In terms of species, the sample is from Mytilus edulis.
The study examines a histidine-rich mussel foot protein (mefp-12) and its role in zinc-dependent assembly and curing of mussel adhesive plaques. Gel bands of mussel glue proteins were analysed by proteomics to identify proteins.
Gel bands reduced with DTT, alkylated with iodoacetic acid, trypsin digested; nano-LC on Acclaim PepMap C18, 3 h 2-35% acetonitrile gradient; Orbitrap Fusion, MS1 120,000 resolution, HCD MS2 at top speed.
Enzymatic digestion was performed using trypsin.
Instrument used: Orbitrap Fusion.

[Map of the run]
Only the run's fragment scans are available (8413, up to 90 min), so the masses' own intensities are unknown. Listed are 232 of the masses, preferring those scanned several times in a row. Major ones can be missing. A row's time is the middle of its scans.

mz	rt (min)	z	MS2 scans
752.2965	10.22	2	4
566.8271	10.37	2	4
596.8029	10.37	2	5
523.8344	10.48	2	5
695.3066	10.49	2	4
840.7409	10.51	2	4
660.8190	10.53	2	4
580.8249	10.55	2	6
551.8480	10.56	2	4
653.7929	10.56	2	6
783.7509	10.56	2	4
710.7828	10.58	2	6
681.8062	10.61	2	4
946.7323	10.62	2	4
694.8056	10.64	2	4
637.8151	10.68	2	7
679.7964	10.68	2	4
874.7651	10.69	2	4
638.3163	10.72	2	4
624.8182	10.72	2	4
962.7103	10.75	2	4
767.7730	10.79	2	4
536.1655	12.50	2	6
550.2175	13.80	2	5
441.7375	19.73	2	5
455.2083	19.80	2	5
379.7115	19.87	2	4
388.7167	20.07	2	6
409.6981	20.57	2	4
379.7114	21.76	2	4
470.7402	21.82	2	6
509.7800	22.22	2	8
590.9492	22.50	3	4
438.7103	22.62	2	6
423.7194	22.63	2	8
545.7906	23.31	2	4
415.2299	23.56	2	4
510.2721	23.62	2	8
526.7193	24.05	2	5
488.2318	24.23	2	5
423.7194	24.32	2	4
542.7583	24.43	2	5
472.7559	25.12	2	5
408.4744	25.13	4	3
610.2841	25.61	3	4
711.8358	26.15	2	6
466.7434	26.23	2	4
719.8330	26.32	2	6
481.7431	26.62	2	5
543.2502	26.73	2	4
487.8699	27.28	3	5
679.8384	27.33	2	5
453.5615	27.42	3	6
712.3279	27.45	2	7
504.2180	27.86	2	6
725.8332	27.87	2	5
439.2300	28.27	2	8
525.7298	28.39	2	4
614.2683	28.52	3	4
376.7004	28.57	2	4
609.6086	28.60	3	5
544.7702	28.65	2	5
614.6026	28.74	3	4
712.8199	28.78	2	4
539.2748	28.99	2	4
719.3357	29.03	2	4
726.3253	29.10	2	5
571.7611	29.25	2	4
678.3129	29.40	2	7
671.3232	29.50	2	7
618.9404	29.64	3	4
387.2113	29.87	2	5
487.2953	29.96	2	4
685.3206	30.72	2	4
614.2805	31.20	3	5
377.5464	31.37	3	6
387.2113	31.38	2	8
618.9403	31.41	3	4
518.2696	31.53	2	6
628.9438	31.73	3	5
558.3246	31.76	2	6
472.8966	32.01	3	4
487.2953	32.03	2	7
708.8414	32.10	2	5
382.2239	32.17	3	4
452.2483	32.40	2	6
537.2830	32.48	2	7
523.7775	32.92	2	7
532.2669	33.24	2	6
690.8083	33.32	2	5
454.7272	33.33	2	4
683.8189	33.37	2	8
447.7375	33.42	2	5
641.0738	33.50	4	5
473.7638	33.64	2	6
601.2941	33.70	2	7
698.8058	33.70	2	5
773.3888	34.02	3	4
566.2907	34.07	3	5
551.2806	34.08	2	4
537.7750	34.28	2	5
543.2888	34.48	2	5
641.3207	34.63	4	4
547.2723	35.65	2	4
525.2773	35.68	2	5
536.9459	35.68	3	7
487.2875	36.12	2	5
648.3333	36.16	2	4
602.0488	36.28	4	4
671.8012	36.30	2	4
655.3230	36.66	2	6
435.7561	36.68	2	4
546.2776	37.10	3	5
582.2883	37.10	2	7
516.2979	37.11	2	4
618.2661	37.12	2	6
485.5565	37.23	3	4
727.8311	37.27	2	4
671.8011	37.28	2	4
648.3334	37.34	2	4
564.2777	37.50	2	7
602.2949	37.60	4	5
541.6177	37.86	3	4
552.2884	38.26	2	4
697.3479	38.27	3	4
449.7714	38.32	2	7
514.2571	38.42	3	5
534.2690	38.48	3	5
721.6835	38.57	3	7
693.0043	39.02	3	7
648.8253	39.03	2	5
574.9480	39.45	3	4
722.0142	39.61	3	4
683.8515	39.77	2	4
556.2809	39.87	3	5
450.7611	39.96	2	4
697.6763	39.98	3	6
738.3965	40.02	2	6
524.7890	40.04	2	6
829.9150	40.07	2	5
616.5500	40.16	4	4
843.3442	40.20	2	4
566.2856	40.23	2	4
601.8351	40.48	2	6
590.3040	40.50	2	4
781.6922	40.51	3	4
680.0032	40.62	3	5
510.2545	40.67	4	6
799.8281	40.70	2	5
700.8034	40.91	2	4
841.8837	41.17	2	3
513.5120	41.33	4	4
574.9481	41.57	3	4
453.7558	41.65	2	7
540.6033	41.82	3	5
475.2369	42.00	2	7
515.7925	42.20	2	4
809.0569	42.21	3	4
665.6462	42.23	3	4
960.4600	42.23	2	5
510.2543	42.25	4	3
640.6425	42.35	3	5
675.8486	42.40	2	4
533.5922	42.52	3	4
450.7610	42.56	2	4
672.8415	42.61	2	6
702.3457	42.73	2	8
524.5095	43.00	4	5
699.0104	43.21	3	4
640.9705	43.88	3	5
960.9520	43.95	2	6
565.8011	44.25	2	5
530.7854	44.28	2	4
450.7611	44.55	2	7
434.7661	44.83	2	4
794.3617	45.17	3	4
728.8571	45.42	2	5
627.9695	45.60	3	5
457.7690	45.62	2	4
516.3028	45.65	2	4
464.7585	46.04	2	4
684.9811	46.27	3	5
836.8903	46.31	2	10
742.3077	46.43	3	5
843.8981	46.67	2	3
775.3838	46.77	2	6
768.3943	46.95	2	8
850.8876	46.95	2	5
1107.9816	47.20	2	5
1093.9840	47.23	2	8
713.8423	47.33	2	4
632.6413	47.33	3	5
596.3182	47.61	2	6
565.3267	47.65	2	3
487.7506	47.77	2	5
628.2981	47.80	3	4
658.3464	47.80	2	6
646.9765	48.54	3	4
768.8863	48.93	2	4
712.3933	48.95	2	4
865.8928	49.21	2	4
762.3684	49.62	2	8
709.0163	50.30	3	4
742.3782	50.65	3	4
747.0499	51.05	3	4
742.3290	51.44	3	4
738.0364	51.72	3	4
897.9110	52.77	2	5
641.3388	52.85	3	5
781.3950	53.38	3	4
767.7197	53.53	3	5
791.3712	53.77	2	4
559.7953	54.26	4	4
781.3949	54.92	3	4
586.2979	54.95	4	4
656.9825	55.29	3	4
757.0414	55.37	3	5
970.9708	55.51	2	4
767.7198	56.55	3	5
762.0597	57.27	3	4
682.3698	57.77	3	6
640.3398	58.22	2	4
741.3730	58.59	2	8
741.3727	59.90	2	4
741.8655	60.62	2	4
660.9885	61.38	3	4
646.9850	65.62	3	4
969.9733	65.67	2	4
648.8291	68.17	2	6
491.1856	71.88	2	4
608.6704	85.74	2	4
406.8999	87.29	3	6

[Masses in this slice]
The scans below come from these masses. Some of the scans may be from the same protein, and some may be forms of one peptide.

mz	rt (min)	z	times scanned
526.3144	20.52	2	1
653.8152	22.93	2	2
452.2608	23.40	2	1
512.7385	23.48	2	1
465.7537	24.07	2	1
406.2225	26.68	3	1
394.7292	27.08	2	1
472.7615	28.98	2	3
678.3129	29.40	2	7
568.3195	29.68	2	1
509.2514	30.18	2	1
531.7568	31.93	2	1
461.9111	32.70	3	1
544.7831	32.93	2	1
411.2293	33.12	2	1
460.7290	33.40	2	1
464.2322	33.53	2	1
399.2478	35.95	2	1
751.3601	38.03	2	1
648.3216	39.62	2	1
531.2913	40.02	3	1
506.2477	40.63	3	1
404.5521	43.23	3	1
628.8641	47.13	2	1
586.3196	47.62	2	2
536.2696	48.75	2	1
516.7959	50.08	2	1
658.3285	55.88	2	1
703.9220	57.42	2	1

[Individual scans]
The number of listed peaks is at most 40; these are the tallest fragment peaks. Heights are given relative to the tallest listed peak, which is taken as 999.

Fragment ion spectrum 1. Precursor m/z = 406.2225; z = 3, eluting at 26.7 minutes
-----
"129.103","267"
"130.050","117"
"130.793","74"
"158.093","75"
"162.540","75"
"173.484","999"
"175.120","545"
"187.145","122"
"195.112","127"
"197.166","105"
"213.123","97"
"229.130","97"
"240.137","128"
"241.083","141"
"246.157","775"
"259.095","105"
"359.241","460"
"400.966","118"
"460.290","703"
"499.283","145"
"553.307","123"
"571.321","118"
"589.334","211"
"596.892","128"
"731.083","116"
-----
Peak labels: 175.120 (y1) | 246.157 (y2) | 359.241 (y3) | 460.290 (y4) | 589.334 (y5) | 158.093 (y1-NH3) | 229.130 (y2-NH3) | 571.321 (y5-H2O) | 240.137 (b2-NH3) | 241.083 (EE-H2O internal) | 259.095 (EE internal)
Sequence: KQLEEETLAR
Est. probability: 99%
From: LMNB (MEDL_6454, A0A8S3Q6R0)

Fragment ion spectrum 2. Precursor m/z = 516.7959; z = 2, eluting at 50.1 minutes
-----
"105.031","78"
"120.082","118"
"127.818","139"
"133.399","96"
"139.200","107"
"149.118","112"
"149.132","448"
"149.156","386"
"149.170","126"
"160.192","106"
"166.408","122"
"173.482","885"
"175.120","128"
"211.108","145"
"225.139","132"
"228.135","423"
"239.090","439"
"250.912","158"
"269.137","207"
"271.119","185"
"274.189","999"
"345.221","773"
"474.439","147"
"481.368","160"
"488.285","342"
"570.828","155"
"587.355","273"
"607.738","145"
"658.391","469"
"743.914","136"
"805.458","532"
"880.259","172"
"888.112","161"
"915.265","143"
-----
Peak labels: 175.120 (y1) | 274.189 (y2) | 488.285 (y4) | 587.355 (y5) | 658.391 (y6) | 805.458 (y7) | 228.135 (b2) | 211.108 (b2-NH3) | 120.082 (Imm-F)
Sequence: LNFAVVDVR
Est. probability: 95%
From: NAD-dependent epimerase/dehydratase domain-containing protein (MEDL_32712, A0A8S3SEA7)

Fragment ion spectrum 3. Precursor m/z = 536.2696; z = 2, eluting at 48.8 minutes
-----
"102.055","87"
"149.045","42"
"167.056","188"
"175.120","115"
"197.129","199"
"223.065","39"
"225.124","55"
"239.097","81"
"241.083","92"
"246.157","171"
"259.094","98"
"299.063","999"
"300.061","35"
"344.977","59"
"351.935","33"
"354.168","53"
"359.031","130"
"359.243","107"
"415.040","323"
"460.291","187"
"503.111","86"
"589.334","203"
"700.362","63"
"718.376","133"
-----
Compared with scan 1, this peptide measures about 145.12 Da lighter. Recurring here: scan 1's y1, y2, y3, y4 and y5.
Peak labels: 175.120 (y1) | 246.157 (y2) | 359.243 (y3) | 460.291 (y4) | 589.334 (y5) | 718.376 (y6) | 225.124 (b2) | 354.168 (b3) | 700.362 (y6-H2O) | 197.129 (a2) | 102.055 (Imm-E)
Sequence: [-17.0265]-QLEEETLAR
Est. probability: 99%
From: LMNB (MEDL_6454, A0A8S3Q6R0)

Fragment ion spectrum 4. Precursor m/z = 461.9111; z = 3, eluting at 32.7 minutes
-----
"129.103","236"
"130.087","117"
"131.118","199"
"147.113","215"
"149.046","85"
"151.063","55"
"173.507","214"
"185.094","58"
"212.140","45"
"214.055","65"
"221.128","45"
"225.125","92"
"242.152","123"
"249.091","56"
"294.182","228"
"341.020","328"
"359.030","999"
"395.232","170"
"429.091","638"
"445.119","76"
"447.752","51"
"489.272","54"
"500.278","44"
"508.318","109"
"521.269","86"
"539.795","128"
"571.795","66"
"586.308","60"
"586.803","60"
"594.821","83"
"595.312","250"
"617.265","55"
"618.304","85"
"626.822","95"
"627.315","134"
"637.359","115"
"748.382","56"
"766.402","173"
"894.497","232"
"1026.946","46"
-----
Peak labels: 147.113 (y1) | 294.182 (y2) | 395.232 (y3) | 508.318 (y4) | 637.359 (y5) | 766.402 (y6) | 894.497 (y7) | 447.752 (y7++) | 521.269 (y8++) | 571.795 (y9++) | 242.152 (b2) | 129.103 (y1-H2O) | 130.087 (y1-NH3) | 489.272 (y8-CH4SO++) | 539.795 (y9-CH4SO++) | 626.822 (y10-H2O++) | 627.315 (y10-NH3++) | 225.125 (b2-NH3) | 500.278 (KEEL internal)
Sequence: LQTM[+15.9949]KEELTFK
Est. probability: 99%
From: LMNB (MEDL_6454, A0A8S3Q6R0)

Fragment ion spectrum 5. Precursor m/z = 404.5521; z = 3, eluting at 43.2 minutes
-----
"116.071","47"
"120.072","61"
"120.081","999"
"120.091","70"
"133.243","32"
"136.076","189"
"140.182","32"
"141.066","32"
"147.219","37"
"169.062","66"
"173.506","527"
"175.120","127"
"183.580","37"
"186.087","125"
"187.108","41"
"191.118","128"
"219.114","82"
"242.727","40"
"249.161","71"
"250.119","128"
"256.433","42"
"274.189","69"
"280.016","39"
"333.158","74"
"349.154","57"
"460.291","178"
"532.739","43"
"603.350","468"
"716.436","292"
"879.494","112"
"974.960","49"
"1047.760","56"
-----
Peak labels: no assignments
Sequence: no confident match

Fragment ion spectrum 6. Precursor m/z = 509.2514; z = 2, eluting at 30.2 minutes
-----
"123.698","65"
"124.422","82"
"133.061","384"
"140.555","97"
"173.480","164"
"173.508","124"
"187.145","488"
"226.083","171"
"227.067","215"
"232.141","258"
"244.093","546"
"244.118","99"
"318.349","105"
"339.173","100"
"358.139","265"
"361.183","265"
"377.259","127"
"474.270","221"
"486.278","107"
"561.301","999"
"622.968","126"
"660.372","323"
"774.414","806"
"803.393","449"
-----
Peak labels: 232.141 (y2) | 361.183 (y3) | 474.270 (y4) | 561.301 (y5) | 660.372 (y6) | 774.414 (y7) | 244.093 (b2) | 358.139 (b3) | 226.083 (b2-H2O) | 227.067 (b2-NH3)
Sequence: DQNVSLEGR
Est. probability: 99%
From: LMNB (MEDL_6454, A0A8S3Q6R0)

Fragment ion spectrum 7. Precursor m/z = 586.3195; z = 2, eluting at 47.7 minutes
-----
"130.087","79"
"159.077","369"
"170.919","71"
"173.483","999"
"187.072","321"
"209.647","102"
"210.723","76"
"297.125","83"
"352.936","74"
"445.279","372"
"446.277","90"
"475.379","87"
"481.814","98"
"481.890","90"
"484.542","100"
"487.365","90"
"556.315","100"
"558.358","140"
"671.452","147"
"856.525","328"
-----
Peak labels: 445.279 (y4) | 558.358 (y5) | 671.452 (y6) | 856.525 (y8) | 187.072 (b2) | 130.087 (y1-NH3) | 159.077 (a2)
Sequence: DAEGQLLGLQK
Est. probability: 99%
From: LMNB (MEDL_6454, A0A8S3Q6R0)

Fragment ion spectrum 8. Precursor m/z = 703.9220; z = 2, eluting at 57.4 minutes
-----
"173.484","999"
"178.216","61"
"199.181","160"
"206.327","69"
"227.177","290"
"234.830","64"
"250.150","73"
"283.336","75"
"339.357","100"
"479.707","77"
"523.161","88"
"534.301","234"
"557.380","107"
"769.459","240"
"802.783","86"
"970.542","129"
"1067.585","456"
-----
Peak labels: 557.380 (y5) | 769.459 (y7) | 970.542 (y9) | 1067.585 (y10) | 534.301 (y10++) | 227.177 (b2) | 199.181 (a2)
Sequence: LLLPSNPDIGVLR
Est. probability: 90%
From: Cilia- and flagella-associated protein 206 (MEDL_46477, A0A8S3TJB6)

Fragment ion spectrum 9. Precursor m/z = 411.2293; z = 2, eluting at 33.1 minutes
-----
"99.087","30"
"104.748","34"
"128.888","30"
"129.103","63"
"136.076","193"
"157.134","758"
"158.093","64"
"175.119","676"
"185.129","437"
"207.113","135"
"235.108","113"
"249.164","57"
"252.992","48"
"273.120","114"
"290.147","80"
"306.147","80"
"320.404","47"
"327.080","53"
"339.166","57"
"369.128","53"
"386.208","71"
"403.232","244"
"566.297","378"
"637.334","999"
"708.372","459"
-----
Peak labels: 175.119 (y1) | 290.147 (y2) | 403.232 (y3) | 566.297 (y4) | 637.334 (y5) | 708.372 (y6) | 185.129 (b2) | 158.093 (y1-NH3) | 273.120 (y2-NH3) | 386.208 (y3-NH3) | 157.134 (a2) | 207.113 (AY-CO internal) | 235.108 (AY internal) | 306.147 (AAY internal) | 136.076 (Imm-Y)
Sequence: LAAYIDR
Est. probability: 99%
From: LMNB (MEDL_6454, A0A8S3Q6R0)

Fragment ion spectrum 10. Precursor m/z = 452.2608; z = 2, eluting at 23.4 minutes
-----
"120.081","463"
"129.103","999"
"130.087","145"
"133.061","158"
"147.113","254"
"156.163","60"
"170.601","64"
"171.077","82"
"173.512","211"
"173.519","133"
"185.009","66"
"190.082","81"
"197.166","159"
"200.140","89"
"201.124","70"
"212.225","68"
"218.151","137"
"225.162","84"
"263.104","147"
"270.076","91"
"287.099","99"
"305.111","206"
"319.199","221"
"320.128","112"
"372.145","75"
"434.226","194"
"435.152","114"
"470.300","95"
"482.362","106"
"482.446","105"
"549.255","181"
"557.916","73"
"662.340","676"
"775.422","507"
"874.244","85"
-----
Peak labels: 147.113 (y1) | 218.151 (y2) | 319.199 (y3) | 434.226 (y4) | 549.255 (y5) | 662.340 (y6) | 775.422 (y7) | 470.300 (b4) | 129.103 (y1-H2O) | 130.087 (y1-NH3) | 200.140 (y2-H2O) | 201.124 (y2-NH3) | 225.162 (b2-NH3)
Sequence: KLLDDTAK
Est. probability: 99%
From: LMNB (MEDL_6454, A0A8S3Q6R0)

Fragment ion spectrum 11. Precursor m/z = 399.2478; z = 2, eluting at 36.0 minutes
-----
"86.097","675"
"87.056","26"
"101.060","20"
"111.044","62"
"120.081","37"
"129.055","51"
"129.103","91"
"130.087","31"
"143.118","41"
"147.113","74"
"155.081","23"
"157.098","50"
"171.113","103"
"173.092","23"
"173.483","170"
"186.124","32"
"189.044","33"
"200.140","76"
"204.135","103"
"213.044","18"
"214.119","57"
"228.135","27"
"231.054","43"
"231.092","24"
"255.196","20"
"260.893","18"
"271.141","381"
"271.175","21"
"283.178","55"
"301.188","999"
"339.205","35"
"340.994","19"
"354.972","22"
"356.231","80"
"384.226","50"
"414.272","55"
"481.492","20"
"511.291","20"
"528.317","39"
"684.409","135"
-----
Peak labels: 147.113 (y1) | 204.135 (y2) | 301.188 (y3) | 414.272 (y4) | 528.317 (y5) | 684.409 (y7) | 171.113 (b2) | 384.226 (b4) | 129.103 (y1-H2O) | 130.087 (y1-NH3) | 186.124 (y2-H2O) | 283.178 (y3-H2O) | 511.291 (y5-NH3) | 143.118 (a2) | 356.231 (a4) | 155.081 (PG internal) | 157.098 (GV internal) | 200.140 (NI-CO internal) | 214.119 (VN internal) | 228.135 (NI internal) | 271.141 (GVN internal) | 86.097 (Imm-L/I) | 87.056 (Imm-N)
Sequence: IGVNIPGK
Est. probability: 99%
From: 1,4-alpha-glucan branching enzyme (MEDL_23370, A0A8S3RKR2)

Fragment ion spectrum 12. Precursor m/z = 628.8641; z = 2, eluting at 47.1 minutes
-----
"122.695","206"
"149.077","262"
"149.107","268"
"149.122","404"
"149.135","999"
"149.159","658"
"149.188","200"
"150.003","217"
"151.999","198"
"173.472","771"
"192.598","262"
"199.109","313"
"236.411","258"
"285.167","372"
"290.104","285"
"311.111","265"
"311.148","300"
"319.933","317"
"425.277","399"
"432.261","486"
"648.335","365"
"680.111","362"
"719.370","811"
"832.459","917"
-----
Peak labels: 432.261 (y4) | 648.335 (y6) | 719.370 (y7) | 832.459 (y8) | 199.109 (b2) | 425.277 (b4)
Sequence: TPILIATDVASR
Est. probability: 90%
From: RNA helicase (MEDL_34595, A0A8S3SHK7)

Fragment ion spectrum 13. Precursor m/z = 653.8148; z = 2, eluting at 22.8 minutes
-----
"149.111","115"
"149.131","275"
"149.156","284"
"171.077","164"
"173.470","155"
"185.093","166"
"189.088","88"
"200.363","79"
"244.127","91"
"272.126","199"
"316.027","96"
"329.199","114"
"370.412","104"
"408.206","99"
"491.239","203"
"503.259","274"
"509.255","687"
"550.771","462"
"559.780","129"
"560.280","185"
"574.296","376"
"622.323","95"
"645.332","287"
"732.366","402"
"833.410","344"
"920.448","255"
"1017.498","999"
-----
Peak labels: 329.199 (y3) | 503.259 (y5) | 574.296 (y6) | 645.332 (y7) | 732.366 (y8) | 833.410 (y9) | 920.448 (y10) | 1017.498 (y11) | 509.255 (y11++) | 559.780 (y12++) | 189.088 (b2) | 408.206 (y9-H2O++) | 550.771 (y12-H2O++) | 171.077 (b2-H2O) | 272.126 (b3-H2O) | 185.093 (PS internal)
Sequence: TSTPSTSAASSPGR
Est. probability: 99%
From: LMNB (MEDL_6454, A0A8S3Q6R0)

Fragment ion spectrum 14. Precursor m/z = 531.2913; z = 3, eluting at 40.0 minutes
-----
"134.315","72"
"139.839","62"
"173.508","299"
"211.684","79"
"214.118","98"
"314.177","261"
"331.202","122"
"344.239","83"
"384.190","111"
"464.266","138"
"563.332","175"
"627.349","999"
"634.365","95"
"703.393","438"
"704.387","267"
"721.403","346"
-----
Peak labels: 331.202 (y3) | 627.349 (y6) | 314.177 (y6++) | 214.118 (b2) | 464.266 (b4) | 563.332 (b5) | 634.365 (b6) | 721.403 (b7) | 703.393 (b7-H2O) | 384.190 (PAQS internal)
Sequence: NVIHVASPFPAQSPK
Est. probability: 99%
From: NAD-dependent epimerase/dehydratase domain-containing protein (MEDL_32712, A0A8S3SEA7)

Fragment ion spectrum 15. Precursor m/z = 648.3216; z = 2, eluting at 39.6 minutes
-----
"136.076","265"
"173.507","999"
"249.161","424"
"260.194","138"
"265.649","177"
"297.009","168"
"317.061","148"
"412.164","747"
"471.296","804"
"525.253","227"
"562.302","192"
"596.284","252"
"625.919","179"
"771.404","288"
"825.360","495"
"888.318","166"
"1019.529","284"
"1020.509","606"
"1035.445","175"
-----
Peak labels: 260.194 (y2) | 471.296 (y4) | 771.404 (y7) | 412.164 (b3) | 525.253 (b4) | 596.284 (b5) | 825.360 (b7) | 136.076 (Imm-Y)
Sequence: [-17.0265]-QYHLANDPNLK
Est. probability: 99%
From: 1,4-alpha-glucan branching enzyme (MEDL_23370, A0A8S3RKR2)

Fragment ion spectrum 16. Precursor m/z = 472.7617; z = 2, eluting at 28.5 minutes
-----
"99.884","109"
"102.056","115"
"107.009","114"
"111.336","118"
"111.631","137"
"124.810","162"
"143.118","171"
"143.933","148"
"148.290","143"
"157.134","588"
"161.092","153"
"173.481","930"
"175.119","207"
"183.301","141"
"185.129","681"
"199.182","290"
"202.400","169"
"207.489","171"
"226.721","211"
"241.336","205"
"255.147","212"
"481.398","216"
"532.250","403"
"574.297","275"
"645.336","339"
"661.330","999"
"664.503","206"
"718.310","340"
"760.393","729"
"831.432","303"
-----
Peak labels: 175.119 (y1) | 574.297 (y4) | 661.330 (y5) | 760.393 (y6) | 831.432 (y7) | 185.129 (b2) | 157.134 (a2)
Sequence: LAVSE[+14.0157]QQR
Est. probability: 85%
Other candidates: something unlisted (confidence 15%)
From: LMNB (MEDL_6454, A0A8S3Q6R0)

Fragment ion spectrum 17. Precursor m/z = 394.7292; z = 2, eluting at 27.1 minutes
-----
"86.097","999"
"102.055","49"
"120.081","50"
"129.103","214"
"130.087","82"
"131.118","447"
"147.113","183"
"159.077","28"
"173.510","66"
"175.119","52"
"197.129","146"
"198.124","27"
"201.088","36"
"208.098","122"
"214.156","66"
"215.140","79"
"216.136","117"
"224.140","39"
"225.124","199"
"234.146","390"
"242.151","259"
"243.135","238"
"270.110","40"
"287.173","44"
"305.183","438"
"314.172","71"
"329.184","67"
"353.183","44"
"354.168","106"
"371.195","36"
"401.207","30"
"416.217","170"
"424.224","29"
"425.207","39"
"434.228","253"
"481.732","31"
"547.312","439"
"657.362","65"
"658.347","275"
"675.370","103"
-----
Peak labels: 147.113 (y1) | 234.146 (y2) | 305.183 (y3) | 434.228 (y4) | 547.312 (y5) | 675.370 (y6) | 242.151 (b2) | 129.103 (y1-H2O) | 130.087 (y1-NH3) | 216.136 (y2-H2O) | 287.173 (y3-H2O) | 416.217 (y4-H2O) | 657.362 (y6-H2O) | 658.347 (y6-NH3) | 329.184 (y6-H2O++) | 224.140 (b2-H2O) | 225.124 (b2-NH3) | 214.156 (a2) | 159.077 (AS internal) | 201.088 (EA internal) | 215.140 (IE-CO internal) | 243.135 (IE internal) | 314.172 (IEA internal) | 353.183 (QIE-H2O internal) | 371.195 (QIE internal) | 401.207 (IEAS internal) | 86.097 (Imm-L/I) | 102.055 (Imm-E)
Sequence: LQIEASK
Est. probability: 99%
From: LMNB (MEDL_6454, A0A8S3Q6R0)

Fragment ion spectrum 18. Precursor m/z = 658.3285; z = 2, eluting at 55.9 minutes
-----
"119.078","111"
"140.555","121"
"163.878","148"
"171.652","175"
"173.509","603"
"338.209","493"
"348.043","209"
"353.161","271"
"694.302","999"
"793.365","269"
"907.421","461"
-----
Peak labels: 694.302 (y6) | 793.365 (y7) | 907.421 (y8) | 338.209 (b3)
Sequence: [-17.0265]-QLLANVTSDESR
Est. probability: 90%
From: YWHAB_Q_Z (MEDL_42393, A0A8S3TGS3)

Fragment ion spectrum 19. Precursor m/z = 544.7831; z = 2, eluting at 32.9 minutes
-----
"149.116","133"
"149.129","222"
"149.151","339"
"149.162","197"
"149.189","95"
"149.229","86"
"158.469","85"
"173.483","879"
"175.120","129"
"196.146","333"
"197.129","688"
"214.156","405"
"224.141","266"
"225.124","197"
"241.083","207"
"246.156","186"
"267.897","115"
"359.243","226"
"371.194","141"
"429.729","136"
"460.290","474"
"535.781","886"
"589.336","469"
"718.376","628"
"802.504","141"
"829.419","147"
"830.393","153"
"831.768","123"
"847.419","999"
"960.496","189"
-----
Relative to scan 3, this peptide measures about 17.03 Da heavier. Shared peaks include that scan's y1, y2, y3, y4, y5 and y6. Shifted by that mass: that scan's b3 to 371.194.
Peak labels: 175.120 (y1) | 246.156 (y2) | 359.243 (y3) | 460.290 (y4) | 589.336 (y5) | 718.376 (y6) | 847.419 (y7) | 960.496 (y8) | 371.194 (b3) | 829.419 (y7-H2O) | 830.393 (y7-NH3) | 224.141 (b2-H2O) | 225.124 (b2-NH3) | 214.156 (a2) | 535.781 (prec-H2O++)
Sequence: QLEEETLAR
Est. probability: 99%
From: LMNB (MEDL_6454, A0A8S3Q6R0)

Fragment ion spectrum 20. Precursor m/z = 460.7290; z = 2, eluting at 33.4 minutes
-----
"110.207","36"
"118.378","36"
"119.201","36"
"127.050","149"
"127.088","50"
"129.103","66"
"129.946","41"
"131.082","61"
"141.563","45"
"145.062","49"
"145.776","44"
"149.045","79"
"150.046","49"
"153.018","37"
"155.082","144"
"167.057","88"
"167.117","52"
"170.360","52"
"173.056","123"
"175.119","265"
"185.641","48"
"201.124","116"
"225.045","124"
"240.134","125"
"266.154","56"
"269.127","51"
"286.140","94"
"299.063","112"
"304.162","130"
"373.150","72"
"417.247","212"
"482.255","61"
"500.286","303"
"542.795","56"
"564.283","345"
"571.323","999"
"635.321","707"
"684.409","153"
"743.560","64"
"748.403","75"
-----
Peak labels: 175.119 (y1) | 304.162 (y2) | 417.247 (y3) | 564.283 (y4) | 635.321 (y5) | 748.403 (y6) | 173.056 (b2) | 286.140 (b3) | 500.286 (y4-CH4SO) | 571.323 (y5-CH4SO) | 684.409 (y6-CH4SO) | 145.062 (a2)
Sequence: GDIAM[+15.9949]LER
Est. probability: 99%
From: LMNB (MEDL_6454, A0A8S3Q6R0)

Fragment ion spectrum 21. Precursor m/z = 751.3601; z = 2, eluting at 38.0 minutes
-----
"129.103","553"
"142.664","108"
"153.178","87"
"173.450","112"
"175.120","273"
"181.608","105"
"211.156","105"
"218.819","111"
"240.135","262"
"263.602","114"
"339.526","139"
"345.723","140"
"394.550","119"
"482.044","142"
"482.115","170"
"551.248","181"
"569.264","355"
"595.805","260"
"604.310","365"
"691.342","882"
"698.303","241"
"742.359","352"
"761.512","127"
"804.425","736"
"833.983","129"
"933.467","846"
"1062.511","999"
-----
Peak labels: 175.120 (y1) | 604.310 (y5) | 691.342 (y6) | 804.425 (y7) | 933.467 (y8) | 1062.511 (y9) | 595.805 (y10++) | 569.264 (b5) | 698.303 (b6) | 551.248 (b5-H2O) | 742.359 (prec-H2O++)
Sequence: [-17.0265]-QAEKEELSSLNDR
Est. probability: 99%
From: LMNB (MEDL_6454, A0A8S3Q6R0)

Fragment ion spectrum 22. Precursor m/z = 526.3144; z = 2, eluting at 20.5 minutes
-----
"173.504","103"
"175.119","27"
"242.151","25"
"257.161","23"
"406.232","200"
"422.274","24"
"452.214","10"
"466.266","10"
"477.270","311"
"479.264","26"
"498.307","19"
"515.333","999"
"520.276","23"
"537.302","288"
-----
Peak labels: no assignments
Sequence: no confident match

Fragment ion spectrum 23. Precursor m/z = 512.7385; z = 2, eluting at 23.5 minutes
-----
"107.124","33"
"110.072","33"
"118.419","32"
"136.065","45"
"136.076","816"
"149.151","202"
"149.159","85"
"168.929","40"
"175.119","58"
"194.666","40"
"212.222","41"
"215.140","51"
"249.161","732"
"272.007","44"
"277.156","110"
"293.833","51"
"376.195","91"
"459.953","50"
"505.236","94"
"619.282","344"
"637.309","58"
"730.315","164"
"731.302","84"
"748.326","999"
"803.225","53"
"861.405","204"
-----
Peak labels: 175.119 (y1) | 376.195 (y3) | 505.236 (y4) | 619.282 (y5) | 748.326 (y6) | 861.405 (y7) | 277.156 (b2) | 730.315 (y6-H2O) | 731.302 (y6-NH3) | 249.161 (a2) | 136.076 (Imm-Y)
Sequence: YLENENSR
Est. probability: 99%
From: LMNB (MEDL_6454, A0A8S3Q6R0)

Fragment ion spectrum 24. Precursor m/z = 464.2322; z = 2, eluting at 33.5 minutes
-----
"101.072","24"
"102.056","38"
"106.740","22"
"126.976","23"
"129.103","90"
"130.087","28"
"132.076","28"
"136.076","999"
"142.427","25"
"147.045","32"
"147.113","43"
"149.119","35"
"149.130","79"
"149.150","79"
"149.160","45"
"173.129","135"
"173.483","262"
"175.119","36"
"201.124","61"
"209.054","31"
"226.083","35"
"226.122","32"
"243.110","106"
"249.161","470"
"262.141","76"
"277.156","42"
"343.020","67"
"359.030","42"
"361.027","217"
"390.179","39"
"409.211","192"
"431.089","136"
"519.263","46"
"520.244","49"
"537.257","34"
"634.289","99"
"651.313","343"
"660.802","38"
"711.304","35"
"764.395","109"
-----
Peak labels: 147.113 (y1) | 262.141 (y2) | 409.211 (y3) | 651.313 (y5) | 764.395 (y6) | 277.156 (b2) | 519.263 (b4) | 129.103 (y1-H2O) | 130.087 (y1-NH3) | 520.244 (y4-NH3) | 634.289 (y5-NH3) | 249.161 (a2) | 243.110 (NQ internal) | 390.179 (NQF internal) | 101.072 (Imm-Q) | 136.076 (Imm-Y)
Sequence: YLNQFDK
Est. probability: 99%
From: 1,4-alpha-glucan branching enzyme (MEDL_23370, A0A8S3RKR2)

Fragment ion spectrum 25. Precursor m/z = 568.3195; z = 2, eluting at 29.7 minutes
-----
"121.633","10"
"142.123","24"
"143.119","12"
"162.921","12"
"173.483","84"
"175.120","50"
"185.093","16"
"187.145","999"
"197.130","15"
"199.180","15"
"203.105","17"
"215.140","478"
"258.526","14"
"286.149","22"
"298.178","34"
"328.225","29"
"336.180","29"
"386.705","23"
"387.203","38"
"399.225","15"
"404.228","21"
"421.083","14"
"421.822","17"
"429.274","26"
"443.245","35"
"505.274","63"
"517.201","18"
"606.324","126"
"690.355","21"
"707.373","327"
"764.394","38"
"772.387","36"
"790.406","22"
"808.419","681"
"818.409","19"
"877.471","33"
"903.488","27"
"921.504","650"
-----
Peak labels: 175.120 (y1) | 404.228 (y3) | 505.274 (y4) | 606.324 (y5) | 707.373 (y6) | 808.419 (y7) | 921.504 (y8) | 215.140 (b2) | 328.225 (b3) | 429.274 (b4) | 286.149 (y2-NH3) | 387.203 (y3-NH3) | 790.406 (y7-H2O) | 903.488 (y8-H2O) | 197.130 (b2-H2O) | 187.145 (a2) | 185.093 (TT-H2O internal) | 203.105 (TT internal)
Sequence: TIITTTTTQR
Est. probability: 99%
From: LMNB (MEDL_6454, A0A8S3Q6R0)

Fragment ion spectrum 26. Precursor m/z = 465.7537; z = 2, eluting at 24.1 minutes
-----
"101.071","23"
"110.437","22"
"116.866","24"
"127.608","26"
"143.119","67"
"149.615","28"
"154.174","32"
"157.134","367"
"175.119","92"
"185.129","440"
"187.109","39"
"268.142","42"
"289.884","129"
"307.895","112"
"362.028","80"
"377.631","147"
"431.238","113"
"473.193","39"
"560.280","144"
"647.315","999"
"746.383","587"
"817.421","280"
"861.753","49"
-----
Compared with scan 16, the neutral mass is about 14.02 Da lighter. Recurring here: that scan's b2 and y1. Moved by the same mass: scan 16's y4 to 560.280, y5 to 647.315, y6 to 746.383, y7 to 817.421.
Peak labels: 175.119 (y1) | 431.238 (y3) | 560.280 (y4) | 647.315 (y5) | 746.383 (y6) | 817.421 (y7) | 185.129 (b2) | 157.134 (a2) | 187.109 (VS internal) | 101.071 (Imm-Q)
Sequence: LAVSEQQR
Est. probability: 99%
From: LMNB (MEDL_6454, A0A8S3Q6R0)

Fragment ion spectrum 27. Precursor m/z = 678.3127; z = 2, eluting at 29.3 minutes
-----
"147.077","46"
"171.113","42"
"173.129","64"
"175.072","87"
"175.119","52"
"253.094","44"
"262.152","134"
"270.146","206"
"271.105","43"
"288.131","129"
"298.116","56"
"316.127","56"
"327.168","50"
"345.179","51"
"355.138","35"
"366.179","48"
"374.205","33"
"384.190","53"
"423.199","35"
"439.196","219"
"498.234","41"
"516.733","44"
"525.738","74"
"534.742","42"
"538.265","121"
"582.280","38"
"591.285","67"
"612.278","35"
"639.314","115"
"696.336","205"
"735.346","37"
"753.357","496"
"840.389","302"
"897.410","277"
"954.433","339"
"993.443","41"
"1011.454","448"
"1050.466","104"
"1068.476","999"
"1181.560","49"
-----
Peak labels: no assignments
Sequence: unidentified

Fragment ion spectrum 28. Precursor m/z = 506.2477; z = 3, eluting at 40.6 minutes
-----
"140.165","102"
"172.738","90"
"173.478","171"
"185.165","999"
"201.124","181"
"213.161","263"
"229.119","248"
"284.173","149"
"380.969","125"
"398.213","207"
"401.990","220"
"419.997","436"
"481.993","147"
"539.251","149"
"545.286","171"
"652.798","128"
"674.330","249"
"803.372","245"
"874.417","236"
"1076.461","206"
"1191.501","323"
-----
Peak labels: 284.173 (y2) | 398.213 (y4) | 545.286 (y5) | 674.330 (y6) | 803.372 (y7) | 874.417 (y8) | 1076.461 (y10) | 1191.501 (y11) | 652.798 (y12++) | 213.161 (b2) | 185.165 (a2) | 201.124 (LD-CO internal) | 229.119 (LD internal)
Sequence: LVLDSDAEEFGGHK
Est. probability: 99%
From: 1,4-alpha-glucan branching enzyme (MEDL_23370, A0A8S3RKR2)

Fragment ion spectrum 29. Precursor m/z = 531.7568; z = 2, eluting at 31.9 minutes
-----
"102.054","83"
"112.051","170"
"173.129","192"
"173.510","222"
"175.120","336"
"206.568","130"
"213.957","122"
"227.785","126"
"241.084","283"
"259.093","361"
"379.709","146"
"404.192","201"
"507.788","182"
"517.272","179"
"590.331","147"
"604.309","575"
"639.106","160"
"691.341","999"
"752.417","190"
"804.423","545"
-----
Compared with scan 21, the neutral mass is about 439.21 Da lighter. Recurring here: scan 21's y1, y5, y6 and y7. Shifted by that mass: that scan's b6 to 259.093 (b2 here).
Peak labels: 175.120 (y1) | 404.192 (y3) | 517.272 (y4) | 604.309 (y5) | 691.341 (y6) | 804.423 (y7) | 259.093 (b2) | 241.084 (b2-H2O) | 102.054 (a1)
Sequence: EELSSLNDR
Est. probability: 99%
From: LMNB (MEDL_6454, A0A8S3Q6R0)

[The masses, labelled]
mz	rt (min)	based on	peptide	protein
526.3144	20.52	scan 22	unknown	-
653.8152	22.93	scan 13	TSTPSTSAASSPGR	LMNB (A0A8S3Q6R0)
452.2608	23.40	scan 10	KLLDDTAK	LMNB (A0A8S3Q6R0)
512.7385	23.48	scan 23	YLENENSR	LMNB (A0A8S3Q6R0)
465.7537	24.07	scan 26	LAVSEQQR	LMNB (A0A8S3Q6R0)
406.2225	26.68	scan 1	KQLEEETLAR	LMNB (A0A8S3Q6R0)
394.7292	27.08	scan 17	LQIEASK	LMNB (A0A8S3Q6R0)
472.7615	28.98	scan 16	LAVSE[+14.0157]QQR	LMNB (A0A8S3Q6R0)
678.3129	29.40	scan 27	unknown	-
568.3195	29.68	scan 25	TIITTTTTQR	LMNB (A0A8S3Q6R0)
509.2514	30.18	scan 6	DQNVSLEGR	LMNB (A0A8S3Q6R0)
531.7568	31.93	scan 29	EELSSLNDR	LMNB (A0A8S3Q6R0)
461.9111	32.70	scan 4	LQTM[+15.9949]KEELTFK	LMNB (A0A8S3Q6R0)
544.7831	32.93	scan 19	QLEEETLAR	LMNB (A0A8S3Q6R0)
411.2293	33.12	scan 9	LAAYIDR	LMNB (A0A8S3Q6R0)
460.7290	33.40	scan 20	GDIAM[+15.9949]LER	LMNB (A0A8S3Q6R0)
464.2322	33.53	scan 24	YLNQFDK	1,4-alpha-glucan branching enzyme (A0A8S3RKR2)
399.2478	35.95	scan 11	IGVNIPGK	1,4-alpha-glucan branching enzyme (A0A8S3RKR2)
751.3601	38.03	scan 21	[-17.0265]-QAEKEELSSLNDR	LMNB (A0A8S3Q6R0)
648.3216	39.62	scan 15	[-17.0265]-QYHLANDPNLK	1,4-alpha-glucan branching enzyme (A0A8S3RKR2)
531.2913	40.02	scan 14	NVIHVASPFPAQSPK	NAD-dependent epimerase/dehydratase domain-containing protein (A0A8S3SEA7)
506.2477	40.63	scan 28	LVLDSDAEEFGGHK	1,4-alpha-glucan branching enzyme (A0A8S3RKR2)
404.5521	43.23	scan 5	unknown	-
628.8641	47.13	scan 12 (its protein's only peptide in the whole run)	TPILIATDVASR	RNA helicase (A0A8S3SHK7) (rests on one peptide)
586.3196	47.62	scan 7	DAEGQLLGLQK	LMNB (A0A8S3Q6R0)
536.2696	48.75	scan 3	[-17.0265]-QLEEETLAR	LMNB (A0A8S3Q6R0)
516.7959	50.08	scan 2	LNFAVVDVR	NAD-dependent epimerase/dehydratase domain-containing protein (A0A8S3SEA7)
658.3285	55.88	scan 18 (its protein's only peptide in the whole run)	[-17.0265]-QLLANVTSDESR	YWHAB_Q_Z (A0A8S3TGS3) (rests on one peptide)
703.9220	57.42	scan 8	LLLPSNPDIGVLR	Cilia- and flagella-associated protein 206 (A0A8S3TJB6)

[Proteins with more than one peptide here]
- Scans 1, 3, 4, 6, 7, 9, 10, 13, 16, 17, 19, 20, 21, 23, 25, 26 and 29: 15 peptides of LMNB (MEDL_6454, A0A8S3Q6R0). These scans cover residues 12-35, 48-67, 70-77, 109-116, 121-127, 148-158, 167-174, 186-193, 200-209, 216-226 and 330-338 of its 593 residues.
- Scans 2 and 14: 2 peptides of NAD-dependent epimerase/dehydratase domain-containing protein (MEDL_32712, A0A8S3SEA7). These scans cover residues 83-97 and 228-236 of its 450 residues.
- Scans 11, 15, 24 and 28: 4 peptides of 1,4-alpha-glucan branching enzyme (MEDL_23370, A0A8S3RKR2). These scans cover residues 554-564, 567-573, 627-634 and 637-650 of its 688 residues.